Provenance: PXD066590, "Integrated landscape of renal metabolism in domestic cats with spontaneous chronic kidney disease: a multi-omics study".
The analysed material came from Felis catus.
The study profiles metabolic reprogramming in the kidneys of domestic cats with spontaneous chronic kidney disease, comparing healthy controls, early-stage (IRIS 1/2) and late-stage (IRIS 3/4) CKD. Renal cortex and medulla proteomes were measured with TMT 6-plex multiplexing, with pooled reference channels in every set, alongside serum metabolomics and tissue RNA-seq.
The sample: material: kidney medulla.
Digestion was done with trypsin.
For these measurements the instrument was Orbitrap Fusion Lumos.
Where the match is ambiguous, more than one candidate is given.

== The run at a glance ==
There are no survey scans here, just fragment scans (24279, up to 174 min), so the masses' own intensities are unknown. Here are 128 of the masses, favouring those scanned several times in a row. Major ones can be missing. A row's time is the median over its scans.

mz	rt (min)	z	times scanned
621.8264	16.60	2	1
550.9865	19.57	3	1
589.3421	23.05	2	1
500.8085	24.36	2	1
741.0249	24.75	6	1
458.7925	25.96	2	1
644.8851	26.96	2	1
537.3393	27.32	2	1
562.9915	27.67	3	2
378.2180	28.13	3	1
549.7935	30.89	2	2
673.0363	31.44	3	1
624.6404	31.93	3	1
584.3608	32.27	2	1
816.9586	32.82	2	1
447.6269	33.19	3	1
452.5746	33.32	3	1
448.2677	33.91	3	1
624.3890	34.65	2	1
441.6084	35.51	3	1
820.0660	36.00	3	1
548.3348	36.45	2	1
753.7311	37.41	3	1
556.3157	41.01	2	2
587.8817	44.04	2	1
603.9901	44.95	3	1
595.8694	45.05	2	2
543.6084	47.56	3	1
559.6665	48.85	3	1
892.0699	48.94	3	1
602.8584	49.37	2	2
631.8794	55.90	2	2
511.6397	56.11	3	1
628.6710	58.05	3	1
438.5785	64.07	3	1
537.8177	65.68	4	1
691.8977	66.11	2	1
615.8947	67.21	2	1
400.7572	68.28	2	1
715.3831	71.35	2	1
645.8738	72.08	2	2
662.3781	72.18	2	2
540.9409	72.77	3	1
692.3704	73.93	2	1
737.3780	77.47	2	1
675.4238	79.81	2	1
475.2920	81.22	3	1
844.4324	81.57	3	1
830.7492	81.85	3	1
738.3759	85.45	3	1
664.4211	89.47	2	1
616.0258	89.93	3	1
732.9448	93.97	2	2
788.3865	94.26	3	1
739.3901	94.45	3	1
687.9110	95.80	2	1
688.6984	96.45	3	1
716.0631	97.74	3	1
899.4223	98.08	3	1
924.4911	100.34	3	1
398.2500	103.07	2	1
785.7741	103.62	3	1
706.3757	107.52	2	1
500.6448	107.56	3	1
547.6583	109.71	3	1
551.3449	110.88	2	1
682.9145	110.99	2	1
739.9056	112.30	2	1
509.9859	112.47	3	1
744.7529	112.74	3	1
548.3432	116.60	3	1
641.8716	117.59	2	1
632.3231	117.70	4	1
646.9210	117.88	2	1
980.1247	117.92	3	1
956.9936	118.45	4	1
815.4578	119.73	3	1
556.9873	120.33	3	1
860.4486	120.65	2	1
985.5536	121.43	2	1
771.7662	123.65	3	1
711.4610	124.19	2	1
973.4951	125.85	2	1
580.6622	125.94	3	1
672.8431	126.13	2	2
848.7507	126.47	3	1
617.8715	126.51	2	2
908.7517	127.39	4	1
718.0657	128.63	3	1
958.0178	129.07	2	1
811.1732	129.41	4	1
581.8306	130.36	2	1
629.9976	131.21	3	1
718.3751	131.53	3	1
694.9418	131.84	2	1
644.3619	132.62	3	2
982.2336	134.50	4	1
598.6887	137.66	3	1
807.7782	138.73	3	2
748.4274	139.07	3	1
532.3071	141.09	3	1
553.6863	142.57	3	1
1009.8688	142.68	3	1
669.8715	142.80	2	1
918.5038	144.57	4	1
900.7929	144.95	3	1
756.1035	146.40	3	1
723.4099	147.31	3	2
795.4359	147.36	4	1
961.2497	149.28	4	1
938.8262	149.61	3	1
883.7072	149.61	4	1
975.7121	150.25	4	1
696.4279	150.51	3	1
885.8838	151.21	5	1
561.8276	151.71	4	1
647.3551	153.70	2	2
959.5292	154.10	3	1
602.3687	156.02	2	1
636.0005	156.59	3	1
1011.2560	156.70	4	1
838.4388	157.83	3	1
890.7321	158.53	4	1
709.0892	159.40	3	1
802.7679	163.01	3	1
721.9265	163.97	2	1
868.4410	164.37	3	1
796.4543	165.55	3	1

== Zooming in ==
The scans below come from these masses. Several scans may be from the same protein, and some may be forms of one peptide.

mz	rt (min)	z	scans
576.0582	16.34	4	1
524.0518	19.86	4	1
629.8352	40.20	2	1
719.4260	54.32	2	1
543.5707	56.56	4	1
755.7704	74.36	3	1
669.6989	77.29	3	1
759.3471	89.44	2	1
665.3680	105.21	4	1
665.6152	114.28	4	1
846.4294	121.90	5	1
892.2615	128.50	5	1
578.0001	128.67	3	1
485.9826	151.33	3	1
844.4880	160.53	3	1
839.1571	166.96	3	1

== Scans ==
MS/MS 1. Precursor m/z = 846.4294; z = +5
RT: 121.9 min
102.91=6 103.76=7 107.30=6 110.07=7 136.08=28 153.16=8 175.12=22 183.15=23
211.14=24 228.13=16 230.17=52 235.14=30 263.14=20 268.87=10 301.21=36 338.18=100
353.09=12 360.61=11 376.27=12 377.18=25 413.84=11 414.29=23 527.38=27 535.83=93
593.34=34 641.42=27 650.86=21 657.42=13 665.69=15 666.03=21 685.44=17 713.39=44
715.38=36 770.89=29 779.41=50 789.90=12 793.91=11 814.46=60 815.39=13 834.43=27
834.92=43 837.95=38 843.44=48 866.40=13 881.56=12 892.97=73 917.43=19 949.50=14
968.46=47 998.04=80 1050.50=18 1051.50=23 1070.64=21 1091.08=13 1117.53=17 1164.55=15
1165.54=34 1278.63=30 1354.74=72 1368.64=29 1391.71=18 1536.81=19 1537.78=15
Shortlist:
  VYNLDFNPPHVHGIDDITGEPLVQQEDDK(tmt)PEAVAAR [90%]
From: Adenylate kinase 4, mitochondrial (AK4, A0ABI7YM48)
Assigned peaks: 535.83 (y8++) | 998.04 (y16++) | 892.97 (y14++) | 230.17 (intact tag) | 779.41 (y12++) | 843.44 (y13++) | 713.39 (y7) | 834.92 (y13-NH3++) | 715.38 (y11++) | 593.34 (y9++) | 235.14 (a2) | 1278.63 (b11-H2O) | 770.89 (y12-NH3++) | 136.08 (imm Y) | 834.43 (y13-H2O++) | 377.18 (b3) | 211.14 (int PL) | 183.15 (int PL-CO) | 175.12 (y1) | 1070.64 (y8) | 666.03 (y16+++ isotope) | 650.86 (y10++) | 263.14 (b2) | 917.43 (b16++) | 1117.53 (b20++) | 228.13 (int NL) | 665.69 (y16+++) | 866.40 (b7) | 815.39 (b22+++) | 1091.08 (y18++) | 110.07 (imm H)

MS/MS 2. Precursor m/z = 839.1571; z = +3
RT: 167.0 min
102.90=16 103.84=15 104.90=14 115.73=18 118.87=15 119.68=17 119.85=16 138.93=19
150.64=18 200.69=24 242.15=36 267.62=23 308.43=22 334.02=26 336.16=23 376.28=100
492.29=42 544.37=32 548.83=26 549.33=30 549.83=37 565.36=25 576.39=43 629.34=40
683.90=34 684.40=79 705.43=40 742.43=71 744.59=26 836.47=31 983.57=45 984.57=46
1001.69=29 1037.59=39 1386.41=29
Shortlist:
  (tmt)-AQEALLQLAQALSLMETVK(tmt) [90%]
From: Perilipin (PLIN3, A0ABI8AS21)
Assigned peaks: 376.28 (y1) | 742.43 (b5) | 984.57 (b7 isotope) | 983.57 (b7) | 576.39 (y3) | 629.34 (b4) | 705.43 (y4) | 836.47 (y5)

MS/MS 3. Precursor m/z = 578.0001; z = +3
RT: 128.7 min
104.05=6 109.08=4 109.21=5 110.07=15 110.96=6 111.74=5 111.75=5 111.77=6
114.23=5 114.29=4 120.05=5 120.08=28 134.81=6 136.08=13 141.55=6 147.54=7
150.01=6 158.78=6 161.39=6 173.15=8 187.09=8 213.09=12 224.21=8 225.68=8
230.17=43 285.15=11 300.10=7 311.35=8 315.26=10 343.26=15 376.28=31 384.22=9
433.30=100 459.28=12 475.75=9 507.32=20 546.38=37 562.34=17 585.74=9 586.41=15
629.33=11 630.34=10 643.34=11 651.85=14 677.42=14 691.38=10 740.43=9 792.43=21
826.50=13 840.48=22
Shortlist:
  VGQVVLSGVDTMLGK(tmt) [99%]
From: Perilipin (PLIN3, A0ABI8AS21)
Assigned peaks: 433.30 (y2) | 230.17 (intact tag) | 546.38 (y3) | 376.28 (y1) | 677.42 (y4) | 285.15 (b3) | 740.43 (b8) | 384.22 (b4) | 104.05 (imm M)

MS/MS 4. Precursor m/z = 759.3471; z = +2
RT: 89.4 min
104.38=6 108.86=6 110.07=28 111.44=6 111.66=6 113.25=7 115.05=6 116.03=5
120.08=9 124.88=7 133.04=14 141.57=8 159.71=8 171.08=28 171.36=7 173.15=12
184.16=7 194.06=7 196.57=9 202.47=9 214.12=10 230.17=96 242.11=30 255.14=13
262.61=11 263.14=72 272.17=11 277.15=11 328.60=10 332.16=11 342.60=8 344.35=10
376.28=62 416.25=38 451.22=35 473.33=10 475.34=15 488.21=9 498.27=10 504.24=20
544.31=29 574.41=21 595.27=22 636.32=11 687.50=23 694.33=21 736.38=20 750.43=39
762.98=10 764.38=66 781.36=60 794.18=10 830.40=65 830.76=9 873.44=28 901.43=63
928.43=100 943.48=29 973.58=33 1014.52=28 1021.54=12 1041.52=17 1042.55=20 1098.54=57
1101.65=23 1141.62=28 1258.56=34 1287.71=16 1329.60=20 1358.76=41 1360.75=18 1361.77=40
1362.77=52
Shortlist:
  (tmt)-TSSVC(cam)SNSSGM(ox)R [45%]
From: Microtubule-associated protein 10 C-terminal domain-containing protein (MAP10, A0ABI7Y9J2), if the peptide is right
Assigned peaks: 230.17 (intact tag) | 764.38 (b5) | 736.38 (a5) | 133.04 (imm C(cam))
Likely interfering peptide: (tmt)-WQGNDIVVK(tmt)/2 at m/z 758.95, with 376.28 (y1) | 475.34 (y2) | 544.31 (b2) | 574.41 (y3) | 687.50 (y4) | 830.40 (b5) | 943.48 (b6) | 973.58 (y7) | 1042.55 (b7) | 1101.65 (y8) | 1141.62 (b8)

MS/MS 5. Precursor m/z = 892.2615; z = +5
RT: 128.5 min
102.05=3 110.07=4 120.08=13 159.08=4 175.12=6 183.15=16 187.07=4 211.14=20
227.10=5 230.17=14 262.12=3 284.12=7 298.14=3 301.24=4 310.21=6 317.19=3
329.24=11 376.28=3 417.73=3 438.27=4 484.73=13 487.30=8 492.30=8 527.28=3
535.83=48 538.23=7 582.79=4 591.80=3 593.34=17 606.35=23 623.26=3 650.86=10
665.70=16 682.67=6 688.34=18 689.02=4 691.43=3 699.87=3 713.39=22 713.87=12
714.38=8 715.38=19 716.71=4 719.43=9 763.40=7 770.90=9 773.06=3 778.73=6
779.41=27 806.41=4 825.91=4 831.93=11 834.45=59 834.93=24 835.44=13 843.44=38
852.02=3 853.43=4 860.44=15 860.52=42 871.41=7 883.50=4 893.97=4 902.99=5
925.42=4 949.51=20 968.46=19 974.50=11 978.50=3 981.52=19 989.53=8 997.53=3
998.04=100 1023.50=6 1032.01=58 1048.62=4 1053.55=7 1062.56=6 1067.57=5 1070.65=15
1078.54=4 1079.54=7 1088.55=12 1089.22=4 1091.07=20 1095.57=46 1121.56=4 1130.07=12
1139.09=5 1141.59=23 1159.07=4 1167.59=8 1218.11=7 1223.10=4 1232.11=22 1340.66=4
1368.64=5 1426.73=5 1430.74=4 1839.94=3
Relative to scan 1, the neutral mass is about 229.16 Da heavier. Shared peaks include that scan's y9++, y10++, y11++, y12++, y13++, y16++, y16+++ and y18++. Moved by the same mass, divided by the ion's charge: that scan's b2 to 492.30, b3 to 606.35, b7 to 1095.57, b16++ to 1032.01, b20++ to 1232.11.
Shortlist:
  (tmt)-VYNLDFNPPHVHGIDDITGEPLVQQEDDK(tmt)PEAVAAR [99%]
From: Adenylate kinase 4, mitochondrial (AK4, A0ABI7YM48)
Assigned peaks: 998.04 (y16++) | 834.45 (b5) | 1032.01 (b16++) | 535.83 (y8++) | 1095.57 (b7) | 843.44 (y13++) | 779.41 (y12++) | 834.93 (y13-NH3++) | 606.35 (b3) | 1141.59 (y19++) | 1232.11 (b20++) | 713.39 (y7) | 1091.07 (y18++) | 949.51 (y15++) | 211.14 (int PL) | 715.38 (y11++) | 981.52 (b6) | 688.34 (b16+++) | 593.34 (y9++) | 183.15 (int PL-CO) | 665.70 (y16+++) | 860.44 (b13++) | 1070.65 (y8) | 230.17 (intact tag) | 120.08 (imm F) | 1088.55 (b17++) | 1130.07 (b18-H2O++) | 713.87 (b10++) | 831.93 (b12++) | 329.24 (b1) | 974.50 (b15++) | 650.86 (y10++) | 770.90 (y12-NH3++) | 719.43 (b4) | 492.30 (b2) | 989.53 (y16-NH3++) | 487.30 (y5) | 1167.59 (b19++) | 1079.54 (b17-H2O++) | 284.12 (int GEP) | 1053.55 (y17-H2O++) | 763.40 (b11++) | 310.21 (int PLV) | 175.12 (y1) | 1023.50 (b16-NH3++) | 1062.56 (y17++) | 778.73 (b19+++) | 1139.09 (b18++) | 1426.73 (b10) | 227.10 (int EP) | 1067.57 (a7) | 1078.54 (b7-NH3) | 301.24 (a1) | 159.08 (int TG) | 438.27 (int PLVQ) | 1089.22 (y28+++) | 110.07 (imm H) | 187.07 (int GE) | 1223.10 (b20-H2O++) | 1159.07 (b19-NH3++) | 102.05 (imm E) | 298.14 (int PEA) | 317.19 (y3) | 262.12 (int FN) | 691.43 (a4)

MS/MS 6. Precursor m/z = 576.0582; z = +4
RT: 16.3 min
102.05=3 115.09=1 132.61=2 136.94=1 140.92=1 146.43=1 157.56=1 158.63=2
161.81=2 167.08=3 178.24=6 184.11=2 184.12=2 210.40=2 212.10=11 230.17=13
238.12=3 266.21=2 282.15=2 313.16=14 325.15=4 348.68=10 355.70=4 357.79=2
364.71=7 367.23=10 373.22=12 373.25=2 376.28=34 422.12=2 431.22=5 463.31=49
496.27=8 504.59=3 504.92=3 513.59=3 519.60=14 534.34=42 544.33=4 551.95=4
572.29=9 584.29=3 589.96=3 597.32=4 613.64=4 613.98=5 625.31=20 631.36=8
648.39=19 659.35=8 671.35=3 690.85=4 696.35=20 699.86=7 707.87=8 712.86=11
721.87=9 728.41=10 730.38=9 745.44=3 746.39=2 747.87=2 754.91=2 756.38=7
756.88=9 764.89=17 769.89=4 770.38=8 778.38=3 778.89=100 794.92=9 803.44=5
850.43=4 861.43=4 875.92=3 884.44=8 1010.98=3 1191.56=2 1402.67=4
Shortlist:
  (tmt)-HEEAPGHRPTTNPNASK(tmt) [99%]
From: Cysteine and glycine-rich protein 1 (CSRP1, A0ABI7W8H2)
Assigned peaks: 778.89 (b12++) | 463.31 (y2) | 534.34 (y3) | 376.28 (y1) | 625.31 (b3) | 696.35 (b4) | 648.39 (y4) | 519.60 (b12+++) | 313.16 (b3++) | 230.17 (intact tag) | 373.22 (y5++) | 212.10 (int NP) | 712.86 (b11-H2O++) | 348.68 (b4++) | 728.41 (y5-NH3) | 367.23 (b1) | 794.92 (y13-NH3++) | 721.87 (b11++) | 572.29 (b8++) | 884.44 (b14++) | 770.38 (b12-NH3++) | 631.36 (y4-NH3) | 496.27 (b2) | 364.71 (y5-NH3++) | 613.98 (b15+++ isotope) | 803.44 (y13++) | 551.95 (b13+++) | 769.89 (b12-H2O++) | 597.32 (a3) | 613.64 (b15+++) | 850.43 (b6) | 875.92 (b14-NH3++) | 589.96 (b14+++) | 671.35 (b10++) | 745.44 (y5) | 102.05 (imm E) | 754.91 (y12++) | 184.11 (int NP-CO) | 184.12 (b1++) | 746.39 (y12-NH3++)

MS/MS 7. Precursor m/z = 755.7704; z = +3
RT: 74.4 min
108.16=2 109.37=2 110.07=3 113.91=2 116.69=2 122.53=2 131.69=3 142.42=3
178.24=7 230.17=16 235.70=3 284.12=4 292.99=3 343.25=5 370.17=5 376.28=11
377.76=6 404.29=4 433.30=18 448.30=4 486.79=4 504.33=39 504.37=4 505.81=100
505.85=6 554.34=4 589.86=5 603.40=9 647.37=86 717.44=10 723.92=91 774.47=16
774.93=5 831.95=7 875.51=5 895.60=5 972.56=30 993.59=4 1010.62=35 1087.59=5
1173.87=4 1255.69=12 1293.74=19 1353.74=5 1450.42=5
Shortlist:
  (tmt)-SRPVILDPADPTGNVAGK(tmt) [99%]
From: 2'-5' oligoadenylate synthase (OAS1, A0ABI7XVL7)
Assigned peaks: 505.81 (b7++) | 647.37 (b10++) | 504.33 (y3) | 1010.62 (b7) | 972.56 (y8) | 1293.74 (b10) | 433.30 (y2) | 774.47 (y6) | 230.17 (intact tag) | 1255.69 (y11) | 376.28 (y1) | 717.44 (y5) | 603.40 (y4) | 831.95 (b14++) | 589.86 (b9++) | 875.51 (y7) | 1087.59 (y9) | 774.93 (b13++) | 895.60 (b6) | 370.17 (int PTGN) | 554.34 (b8++) | 448.30 (b6++) | 993.59 (b7-NH3) | 284.12 (int DPA) | 486.79 (y8++)

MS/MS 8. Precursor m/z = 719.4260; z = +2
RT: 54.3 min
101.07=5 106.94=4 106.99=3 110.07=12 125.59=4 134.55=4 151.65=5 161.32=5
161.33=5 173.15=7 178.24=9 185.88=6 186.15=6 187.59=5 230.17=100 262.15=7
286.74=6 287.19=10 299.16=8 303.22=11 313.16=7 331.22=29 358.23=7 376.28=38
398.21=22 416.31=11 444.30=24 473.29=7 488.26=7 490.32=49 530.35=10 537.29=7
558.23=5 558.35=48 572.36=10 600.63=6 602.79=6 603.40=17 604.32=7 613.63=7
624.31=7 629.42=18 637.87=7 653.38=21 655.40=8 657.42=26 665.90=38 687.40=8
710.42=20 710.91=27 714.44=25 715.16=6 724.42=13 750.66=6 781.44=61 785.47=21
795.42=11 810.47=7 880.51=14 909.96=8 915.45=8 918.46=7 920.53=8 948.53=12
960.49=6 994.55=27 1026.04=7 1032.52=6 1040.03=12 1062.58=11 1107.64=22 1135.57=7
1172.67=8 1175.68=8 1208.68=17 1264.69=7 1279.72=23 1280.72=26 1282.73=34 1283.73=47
Shortlist:
  (tmt)-TLNVGAYNK(tmt) [99%]
From: Palmitoyl-protein thioesterase 1 (PPT1, A0ABI8AIZ6)
Assigned peaks: 230.17 (intact tag) | 781.44 (y5) | 490.32 (y2) | 558.35 (b3) | 376.28 (y1) | 331.22 (b1) | 710.91 (prec-NH3++) | 994.55 (y7) | 657.42 (b4) | 714.44 (b5) | 444.30 (b2) | 1107.64 (y8) | 785.47 (b6) | 653.38 (y3) | 710.42 (prec-H2O++) | 629.42 (a4) | 880.51 (y6) | 724.42 (y4) | 948.53 (b7) | 303.22 (a1) | 1062.58 (b8) | 416.31 (a2) | 530.35 (a3) | 473.29 (y2-NH3)

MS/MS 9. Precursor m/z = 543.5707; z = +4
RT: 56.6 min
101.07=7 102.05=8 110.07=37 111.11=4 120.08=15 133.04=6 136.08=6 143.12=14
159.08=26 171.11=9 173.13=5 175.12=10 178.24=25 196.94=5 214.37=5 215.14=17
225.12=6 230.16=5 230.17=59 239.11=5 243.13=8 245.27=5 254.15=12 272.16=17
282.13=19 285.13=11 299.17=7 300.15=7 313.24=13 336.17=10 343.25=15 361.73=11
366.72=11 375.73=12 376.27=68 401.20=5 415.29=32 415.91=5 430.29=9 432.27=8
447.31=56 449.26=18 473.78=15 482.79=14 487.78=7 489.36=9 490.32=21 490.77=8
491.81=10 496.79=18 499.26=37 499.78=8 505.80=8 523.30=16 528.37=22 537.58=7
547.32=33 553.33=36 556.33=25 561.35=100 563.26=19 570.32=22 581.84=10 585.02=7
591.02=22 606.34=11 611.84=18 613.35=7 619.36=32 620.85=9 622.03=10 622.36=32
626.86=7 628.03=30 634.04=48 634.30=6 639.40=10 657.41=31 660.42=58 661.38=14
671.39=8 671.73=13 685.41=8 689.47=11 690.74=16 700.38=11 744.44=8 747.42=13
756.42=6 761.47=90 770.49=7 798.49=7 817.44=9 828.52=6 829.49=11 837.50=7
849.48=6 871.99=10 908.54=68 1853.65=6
Shortlist:
  TGIELGK(tmt)PTHFTVNAK(tmt) [99%]
From: Calponin-homology (CH) domain-containing protein (FLNA, A0ABI7VSR4)
Assigned peaks: 561.35 (y3) | 761.47 (y5) | 908.54 (y6) | 376.27 (y1) | 230.17 (intact tag) | 660.42 (y4) | 447.31 (y2) | 634.04 (y13+++) | 110.07 (imm H) | 553.33 (y11+++) | 622.36 (y9++) | 415.29 (int GK(tmt)) | 657.41 (int ELGK(tmt)) | 159.08 (b2) | 591.02 (y12+++) | 528.37 (int LGK(tmt)) | 272.16 (b3) | 215.14 (int IE-CO) | 523.30 (y7++) | 690.74 (y15+++) | 120.08 (imm F) | 143.12 (int GI-CO) | 747.42 (b12-H2O++) | 671.73 (y14+++) | 254.15 (b3-H2O) | 285.13 (int HF) | 829.49 (y11++) | 336.17 (int PTH) | 171.11 (int GI) | 430.29 (y2-NH3) | 102.05 (imm E) | 243.13 (int IE) | 744.44 (y5-NH3) | 613.35 (y9-H2O++) | 300.15 (int GIE) | 756.42 (b12++) | 225.12 (int IE-H2O) | 401.20 (b4) | 239.11 (int TH)

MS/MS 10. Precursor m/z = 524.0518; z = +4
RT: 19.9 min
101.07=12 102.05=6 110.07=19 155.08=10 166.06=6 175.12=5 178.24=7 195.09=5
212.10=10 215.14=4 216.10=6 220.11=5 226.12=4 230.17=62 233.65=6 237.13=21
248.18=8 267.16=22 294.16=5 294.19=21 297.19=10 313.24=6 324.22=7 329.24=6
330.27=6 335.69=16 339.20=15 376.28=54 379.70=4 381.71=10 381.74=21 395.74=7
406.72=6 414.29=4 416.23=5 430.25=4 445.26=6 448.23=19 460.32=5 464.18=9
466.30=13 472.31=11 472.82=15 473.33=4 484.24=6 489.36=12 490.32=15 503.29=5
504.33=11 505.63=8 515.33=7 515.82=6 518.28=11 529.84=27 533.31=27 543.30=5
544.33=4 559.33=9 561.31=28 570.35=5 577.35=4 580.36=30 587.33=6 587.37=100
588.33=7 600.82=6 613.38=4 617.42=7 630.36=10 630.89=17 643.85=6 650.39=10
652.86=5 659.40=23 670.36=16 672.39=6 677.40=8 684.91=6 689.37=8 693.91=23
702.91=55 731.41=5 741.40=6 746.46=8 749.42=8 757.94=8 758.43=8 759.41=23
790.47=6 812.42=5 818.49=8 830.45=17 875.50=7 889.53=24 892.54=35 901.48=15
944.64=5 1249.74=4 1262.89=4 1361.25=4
Shortlist:
  VHGPGIQSGTTNK(tmt)PNK(tmt) [99%]
From: Calponin-homology (CH) domain-containing protein (FLNA, A0ABI7VSR4)
Assigned peaks: 587.37 (y3) | 230.17 (intact tag) | 702.91 (y9++) | 376.28 (y1) | 580.36 (y6++) | 561.31 (b6) | 529.84 (y5++) | 693.91 (y9-H2O++) | 659.40 (y8++) | 294.19 (y3++) | 237.13 (b2) | 448.23 (b5) | 110.07 (imm H) | 630.89 (y7++) | 490.32 (y2) | 472.82 (y4++) | 101.07 (imm Q) | 472.31 (y2-H2O) | 650.39 (y8-H2O++) | 212.10 (int PN) | 155.08 (int GP) | 689.37 (b7) | 757.94 (y10-H2O++) | 758.43 (y10-NH3++) | 216.10 (int QS) | 294.16 (b3) | 570.35 (y3-NH3) | 195.09 (int HG) | 543.30 (b6-H2O) | 379.70 (b8-H2O++)

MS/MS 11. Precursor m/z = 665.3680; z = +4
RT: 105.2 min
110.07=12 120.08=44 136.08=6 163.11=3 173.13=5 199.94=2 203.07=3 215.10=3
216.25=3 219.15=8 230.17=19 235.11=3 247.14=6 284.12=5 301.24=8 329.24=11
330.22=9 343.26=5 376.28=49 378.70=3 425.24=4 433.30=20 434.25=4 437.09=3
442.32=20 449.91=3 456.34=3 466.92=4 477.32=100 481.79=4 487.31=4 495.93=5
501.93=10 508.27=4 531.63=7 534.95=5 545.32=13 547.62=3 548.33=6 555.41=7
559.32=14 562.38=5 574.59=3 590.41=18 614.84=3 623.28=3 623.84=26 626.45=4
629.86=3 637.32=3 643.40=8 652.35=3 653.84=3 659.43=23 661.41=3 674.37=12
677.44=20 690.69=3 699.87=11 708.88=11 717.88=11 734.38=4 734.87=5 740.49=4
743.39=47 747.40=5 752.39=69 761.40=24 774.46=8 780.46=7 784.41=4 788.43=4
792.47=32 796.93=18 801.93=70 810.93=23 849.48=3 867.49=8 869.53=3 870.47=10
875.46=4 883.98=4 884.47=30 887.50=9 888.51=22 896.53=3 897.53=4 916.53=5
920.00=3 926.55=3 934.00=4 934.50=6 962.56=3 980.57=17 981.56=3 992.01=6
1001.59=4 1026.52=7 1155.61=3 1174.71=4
Shortlist:
  (tmt)-LVSNHSLHETSSVFVDSLTK(tmt) [99%]
From: Calponin-homology (CH) domain-containing protein (FLNA, A0ABI7VSR4)
Assigned peaks: 477.32 (y2) | 801.93 (b13-H2O++) | 752.39 (b12-H2O++) | 376.28 (y1) | 120.08 (imm F) | 792.47 (y5) | 884.47 (b14++) | 623.84 (b9++) | 761.40 (b12++) | 659.43 (y4-H2O) | 810.93 (b13++) | 677.44 (y4) | 442.32 (b2) | 230.17 (intact tag) | 590.41 (y3) | 980.57 (b7) | 559.32 (b8++) | 674.37 (b10++) | 110.07 (imm H) | 717.88 (b11++) | 708.88 (b11-H2O++) | 330.22 (y4-H2O++) | 219.15 (int VF-CO) | 867.49 (b6) | 774.46 (y5-H2O) | 643.40 (b4) | 1026.52 (b17-NH3++) | 780.46 (b5) | 934.50 (b15++ isotope) | 247.14 (int VF) | 343.26 (b1) | 875.46 (b14-H2O++) | 434.25 (b6++) | 934.00 (b15++) | 425.24 (b6-H2O++) | 481.79 (b7-H2O++) | 614.84 (b9-H2O++) | 203.07 (int DS) | 449.91 (b10+++) | 962.56 (b7-H2O) | 849.48 (b6-H2O) | 215.10 (int VD)

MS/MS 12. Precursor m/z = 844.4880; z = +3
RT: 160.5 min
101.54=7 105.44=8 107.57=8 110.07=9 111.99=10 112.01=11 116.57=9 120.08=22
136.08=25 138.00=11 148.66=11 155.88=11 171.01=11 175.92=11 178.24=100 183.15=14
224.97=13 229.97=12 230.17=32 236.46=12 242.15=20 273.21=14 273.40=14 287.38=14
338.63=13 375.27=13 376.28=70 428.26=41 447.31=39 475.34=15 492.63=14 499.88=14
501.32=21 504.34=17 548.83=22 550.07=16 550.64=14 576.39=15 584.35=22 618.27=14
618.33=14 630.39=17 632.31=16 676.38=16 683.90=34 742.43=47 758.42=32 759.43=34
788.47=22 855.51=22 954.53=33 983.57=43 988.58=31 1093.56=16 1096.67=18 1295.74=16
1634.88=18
Against scan 2, the neutral mass is about 15.99 Da heavier. The peaks in common include scan 2's b5, b7, y1 and y3.
Shortlist:
  (tmt)-AQEALLQLAQALSLM(ox)ETVK(tmt) [90%]
From: Perilipin (PLIN3, A0ABI8AS21)
Assigned peaks: 376.28 (y1) | 742.43 (b5) | 983.57 (b7) | 230.17 (intact tag) | 988.58 (y7-CH4SO) | 788.47 (y5-CH4SO) | 855.51 (b6) | 1096.67 (b8) | 1295.74 (b10) | 576.39 (y3) | 475.34 (y2) | 273.21 (a1)

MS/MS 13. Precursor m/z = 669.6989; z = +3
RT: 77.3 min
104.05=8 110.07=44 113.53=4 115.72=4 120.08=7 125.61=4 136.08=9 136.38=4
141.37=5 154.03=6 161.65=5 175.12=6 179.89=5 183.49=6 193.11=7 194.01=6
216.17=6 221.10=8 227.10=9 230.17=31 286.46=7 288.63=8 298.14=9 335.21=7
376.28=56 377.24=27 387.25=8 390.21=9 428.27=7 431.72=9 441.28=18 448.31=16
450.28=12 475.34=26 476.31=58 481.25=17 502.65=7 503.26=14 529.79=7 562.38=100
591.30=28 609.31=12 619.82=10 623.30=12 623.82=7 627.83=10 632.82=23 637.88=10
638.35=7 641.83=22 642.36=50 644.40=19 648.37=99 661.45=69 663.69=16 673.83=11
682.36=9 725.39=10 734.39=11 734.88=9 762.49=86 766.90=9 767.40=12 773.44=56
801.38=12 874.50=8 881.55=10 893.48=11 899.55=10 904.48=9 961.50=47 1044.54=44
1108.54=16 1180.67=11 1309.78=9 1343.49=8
Shortlist:
  (tmt)-FVPAEMGM(ox)HTVSVK(tmt) [99%]
From: Calponin-homology (CH) domain-containing protein (FLNA, A0ABI7VSR4)
Assigned peaks: 562.38 (y3) | 648.37 (prec-CH4SO+++) | 762.49 (y5) | 661.45 (y4) | 476.31 (b2) | 773.44 (b5) | 376.28 (y1) | 961.50 (b7) | 110.07 (imm H) | 1044.54 (b8-CH4SO) | 230.17 (intact tag) | 377.24 (b1) | 475.34 (y2) | 644.40 (b4) | 441.28 (y6-H2O++) | 663.69 (prec-H2O+++) | 448.31 (a2) | 1108.54 (b8) | 450.28 (y6++) | 623.30 (b9++) | 673.83 (b10++) | 881.55 (y6-H2O) | 899.55 (y6) | 904.48 (b6) | 298.14 (int PAE) | 104.05 (imm M) | 120.08 (imm F)

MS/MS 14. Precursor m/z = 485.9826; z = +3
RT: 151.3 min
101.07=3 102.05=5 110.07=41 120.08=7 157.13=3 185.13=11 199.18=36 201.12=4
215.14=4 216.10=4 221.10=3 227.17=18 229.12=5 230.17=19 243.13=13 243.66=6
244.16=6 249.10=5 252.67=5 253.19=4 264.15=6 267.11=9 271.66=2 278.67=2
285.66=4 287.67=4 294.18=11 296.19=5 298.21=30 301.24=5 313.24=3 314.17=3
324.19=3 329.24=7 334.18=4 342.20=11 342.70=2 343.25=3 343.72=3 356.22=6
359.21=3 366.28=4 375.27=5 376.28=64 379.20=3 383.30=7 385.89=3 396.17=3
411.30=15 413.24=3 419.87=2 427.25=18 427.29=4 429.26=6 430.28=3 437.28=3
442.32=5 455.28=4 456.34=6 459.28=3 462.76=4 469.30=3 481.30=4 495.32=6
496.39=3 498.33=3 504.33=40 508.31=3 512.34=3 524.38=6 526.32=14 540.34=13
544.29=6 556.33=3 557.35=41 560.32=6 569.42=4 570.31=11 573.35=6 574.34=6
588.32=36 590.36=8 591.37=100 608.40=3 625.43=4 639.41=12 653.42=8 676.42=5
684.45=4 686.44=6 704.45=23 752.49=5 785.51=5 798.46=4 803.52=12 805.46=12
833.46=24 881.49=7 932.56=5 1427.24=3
Shortlist:
  LIALLEVLSQK(tmt) [99%]
From: Calponin-homology (CH) domain-containing protein (FLNA, A0ABI7VSR4)
Assigned peaks: 591.37 (y3) | 376.28 (y1) | 504.33 (y2) | 199.18 (a2) | 298.21 (b3) | 704.45 (y4) | 230.17 (intact tag) | 427.25 (int ALLE) | 227.17 (b2) | 411.30 (b4) | 243.13 (int LE) | 803.52 (y5) | 342.20 (int LEV) | 185.13 (int IA) | 653.42 (b6) | 383.30 (a4) | 686.44 (y4-H2O) | 524.38 (b5) | 573.35 (y3-H2O) | 574.34 (y3-NH3) | 356.22 (int LLE) | 244.16 (y2-NH3++) | 252.67 (y2++) | 102.05 (imm E) | 296.19 (y3++) | 932.56 (y6) | 785.51 (y5-H2O) | 229.12 (int EV) | 752.49 (b7) | 216.10 (int SQ) | 455.28 (int LLEV) | 201.12 (int LS) | 625.43 (a6) | 215.14 (int LE-CO) | 287.67 (y3-NH3++) | 157.13 (int IA-CO) | 343.72 (y4-H2O++) | 101.07 (imm Q) | 324.19 (int LEV-H2O)

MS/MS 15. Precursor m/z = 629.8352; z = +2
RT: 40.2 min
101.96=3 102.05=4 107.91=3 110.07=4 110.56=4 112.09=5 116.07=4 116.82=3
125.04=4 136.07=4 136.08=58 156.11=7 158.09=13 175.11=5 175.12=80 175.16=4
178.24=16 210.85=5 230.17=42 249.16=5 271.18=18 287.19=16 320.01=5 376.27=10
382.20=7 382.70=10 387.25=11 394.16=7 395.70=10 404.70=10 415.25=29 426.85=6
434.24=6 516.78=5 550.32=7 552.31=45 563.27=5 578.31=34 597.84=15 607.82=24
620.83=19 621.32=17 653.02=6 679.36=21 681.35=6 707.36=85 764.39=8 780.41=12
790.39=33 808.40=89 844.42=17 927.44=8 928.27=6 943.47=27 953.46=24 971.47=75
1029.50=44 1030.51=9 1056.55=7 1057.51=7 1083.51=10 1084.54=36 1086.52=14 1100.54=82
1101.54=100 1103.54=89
Shortlist:
  (tmt)-GQYETYLR [99%]
From: Acid ceramidase (ASAH1, A0ABI7WUS1)
Assigned peaks: 808.40 (b5) | 707.36 (b4) | 175.12 (y1) | 971.47 (b6) | 136.08 (imm Y) | 552.31 (y4) | 230.17 (intact tag) | 1084.54 (b7) | 578.31 (b3) | 790.39 (b5-H2O) | 415.25 (b2) | 943.47 (a6) | 953.46 (b6-H2O) | 679.36 (a4) | 620.83 (prec-H2O++) | 271.18 (y2-NH3) | 844.42 (y6) | 621.32 (prec-NH3++) | 287.19 (b1) | 158.09 (y1-NH3) | 780.41 (a5) | 387.25 (a2) | 394.16 (int YET) | 550.32 (a3) | 434.24 (y3-NH3) | 681.35 (y5) | 112.09 (imm R-NH3) | 102.05 (imm E)

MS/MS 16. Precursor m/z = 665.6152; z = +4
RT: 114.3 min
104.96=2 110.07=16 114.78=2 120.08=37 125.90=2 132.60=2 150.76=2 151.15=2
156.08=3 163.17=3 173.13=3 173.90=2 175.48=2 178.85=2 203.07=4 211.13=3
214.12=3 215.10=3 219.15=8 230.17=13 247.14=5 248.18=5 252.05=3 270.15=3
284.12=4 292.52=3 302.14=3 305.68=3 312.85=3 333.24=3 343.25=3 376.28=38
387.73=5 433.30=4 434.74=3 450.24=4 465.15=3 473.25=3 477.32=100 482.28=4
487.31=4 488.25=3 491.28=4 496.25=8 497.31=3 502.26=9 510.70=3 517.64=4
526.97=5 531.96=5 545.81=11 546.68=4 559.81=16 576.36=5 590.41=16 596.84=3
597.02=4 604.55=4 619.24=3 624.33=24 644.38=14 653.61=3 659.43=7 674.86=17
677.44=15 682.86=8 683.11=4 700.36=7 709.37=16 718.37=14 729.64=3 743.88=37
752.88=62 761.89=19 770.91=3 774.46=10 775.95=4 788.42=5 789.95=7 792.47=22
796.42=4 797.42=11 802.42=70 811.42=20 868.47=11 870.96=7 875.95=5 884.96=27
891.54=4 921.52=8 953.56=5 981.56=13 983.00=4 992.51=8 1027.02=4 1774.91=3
Against scan 11, the neutral mass is about 0.99 Da heavier. Shared peaks include that scan's b1, y1, y2, y3, y4 and y5. Moved by the same mass, divided by the ion's charge: scan 11's b4 to 644.38, b6 to 868.47, b6++ to 434.74, b7 to 981.56, b8++ to 559.81.
Shortlist:
  (tmt)-LVSN(deam)HSLHETSSVFVDSLTK(tmt) [95%]
From: Calponin-homology (CH) domain-containing protein (FLNA, A0ABI7VSR4)
Assigned peaks: 477.32 (y2) | 802.42 (b13-H2O++) | 752.88 (b12-H2O++) | 376.28 (y1) | 120.08 (imm F) | 884.96 (b14++) | 624.33 (b9++) | 792.47 (y5) | 811.42 (b13++) | 761.89 (b12++) | 674.86 (b10++) | 559.81 (b8++) | 590.41 (y3) | 709.37 (b11-H2O++) | 110.07 (imm H) | 677.44 (y4) | 644.38 (b4) | 718.37 (b11++) | 230.17 (intact tag) | 981.56 (b7) | 868.47 (b6) | 774.46 (y5-H2O) | 219.15 (int VF-CO) | 659.43 (y4-H2O) | 247.14 (int VF) | 875.95 (b14-H2O++) | 953.56 (a7) | 387.73 (y5-H2O++) | 891.54 (y6) | 450.24 (b10+++) | 284.12 (int VSN(deam)-H2O) | 491.28 (b7++) | 203.07 (int SN(deam)) | 983.00 (b16-H2O++) | 482.28 (b7-H2O++) | 434.74 (b6++) | 302.14 (int VSN(deam)) | 343.25 (b1) | 215.10 (int VD)

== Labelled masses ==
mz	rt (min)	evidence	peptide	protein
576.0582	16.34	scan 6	(tmt)-HEEAPGHRPTTNPNASK(tmt)	CSRP1
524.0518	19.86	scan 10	VHGPGIQSGTTNK(tmt)PNK(tmt)	FLNA
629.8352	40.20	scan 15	(tmt)-GQYETYLR	ASAH1
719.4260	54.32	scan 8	(tmt)-TLNVGAYNK(tmt)	PPT1
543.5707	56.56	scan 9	TGIELGK(tmt)PTHFTVNAK(tmt)	FLNA
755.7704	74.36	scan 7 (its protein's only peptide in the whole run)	(tmt)-SRPVILDPADPTGNVAGK(tmt)	OAS1 (rests on one peptide)
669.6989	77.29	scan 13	(tmt)-FVPAEMGM(ox)HTVSVK(tmt)	FLNA
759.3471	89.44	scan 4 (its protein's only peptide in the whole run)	(tmt)-TSSVC(cam)SNSSGM(ox)R (only a guess)	MAP10, if the peptide is right (rests on one peptide)
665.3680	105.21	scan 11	(tmt)-LVSNHSLHETSSVFVDSLTK(tmt)	FLNA
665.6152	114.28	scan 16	(tmt)-LVSN(deam)HSLHETSSVFVDSLTK(tmt)	FLNA
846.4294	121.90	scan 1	VYNLDFNPPHVHGIDDITGEPLVQQEDDK(tmt)PEAVAAR	AK4
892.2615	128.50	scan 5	(tmt)-VYNLDFNPPHVHGIDDITGEPLVQQEDDK(tmt)PEAVAAR	AK4
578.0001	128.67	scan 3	VGQVVLSGVDTMLGK(tmt)	PLIN3
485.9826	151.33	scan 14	LIALLEVLSQK(tmt)	FLNA
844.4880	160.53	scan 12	(tmt)-AQEALLQLAQALSLM(ox)ETVK(tmt)	PLIN3
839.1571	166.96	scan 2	(tmt)-AQEALLQLAQALSLMETVK(tmt)	PLIN3

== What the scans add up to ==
- Scans 2, 3 and 12: 2 peptides of Perilipin (PLIN3, A0ABI8AS21). These scans cover residues 191-205 and 275-293 of its 444 residues.
- Scans 9, 10, 11, 13, 14 and 16: 5 peptides of Calponin-homology (CH) domain-containing protein (FLNA, A0ABI7VSR4). These scans cover residues 77-87, 885-900, 1360-1375, 2202-2215 and 2521-2540 of its 2647 residues.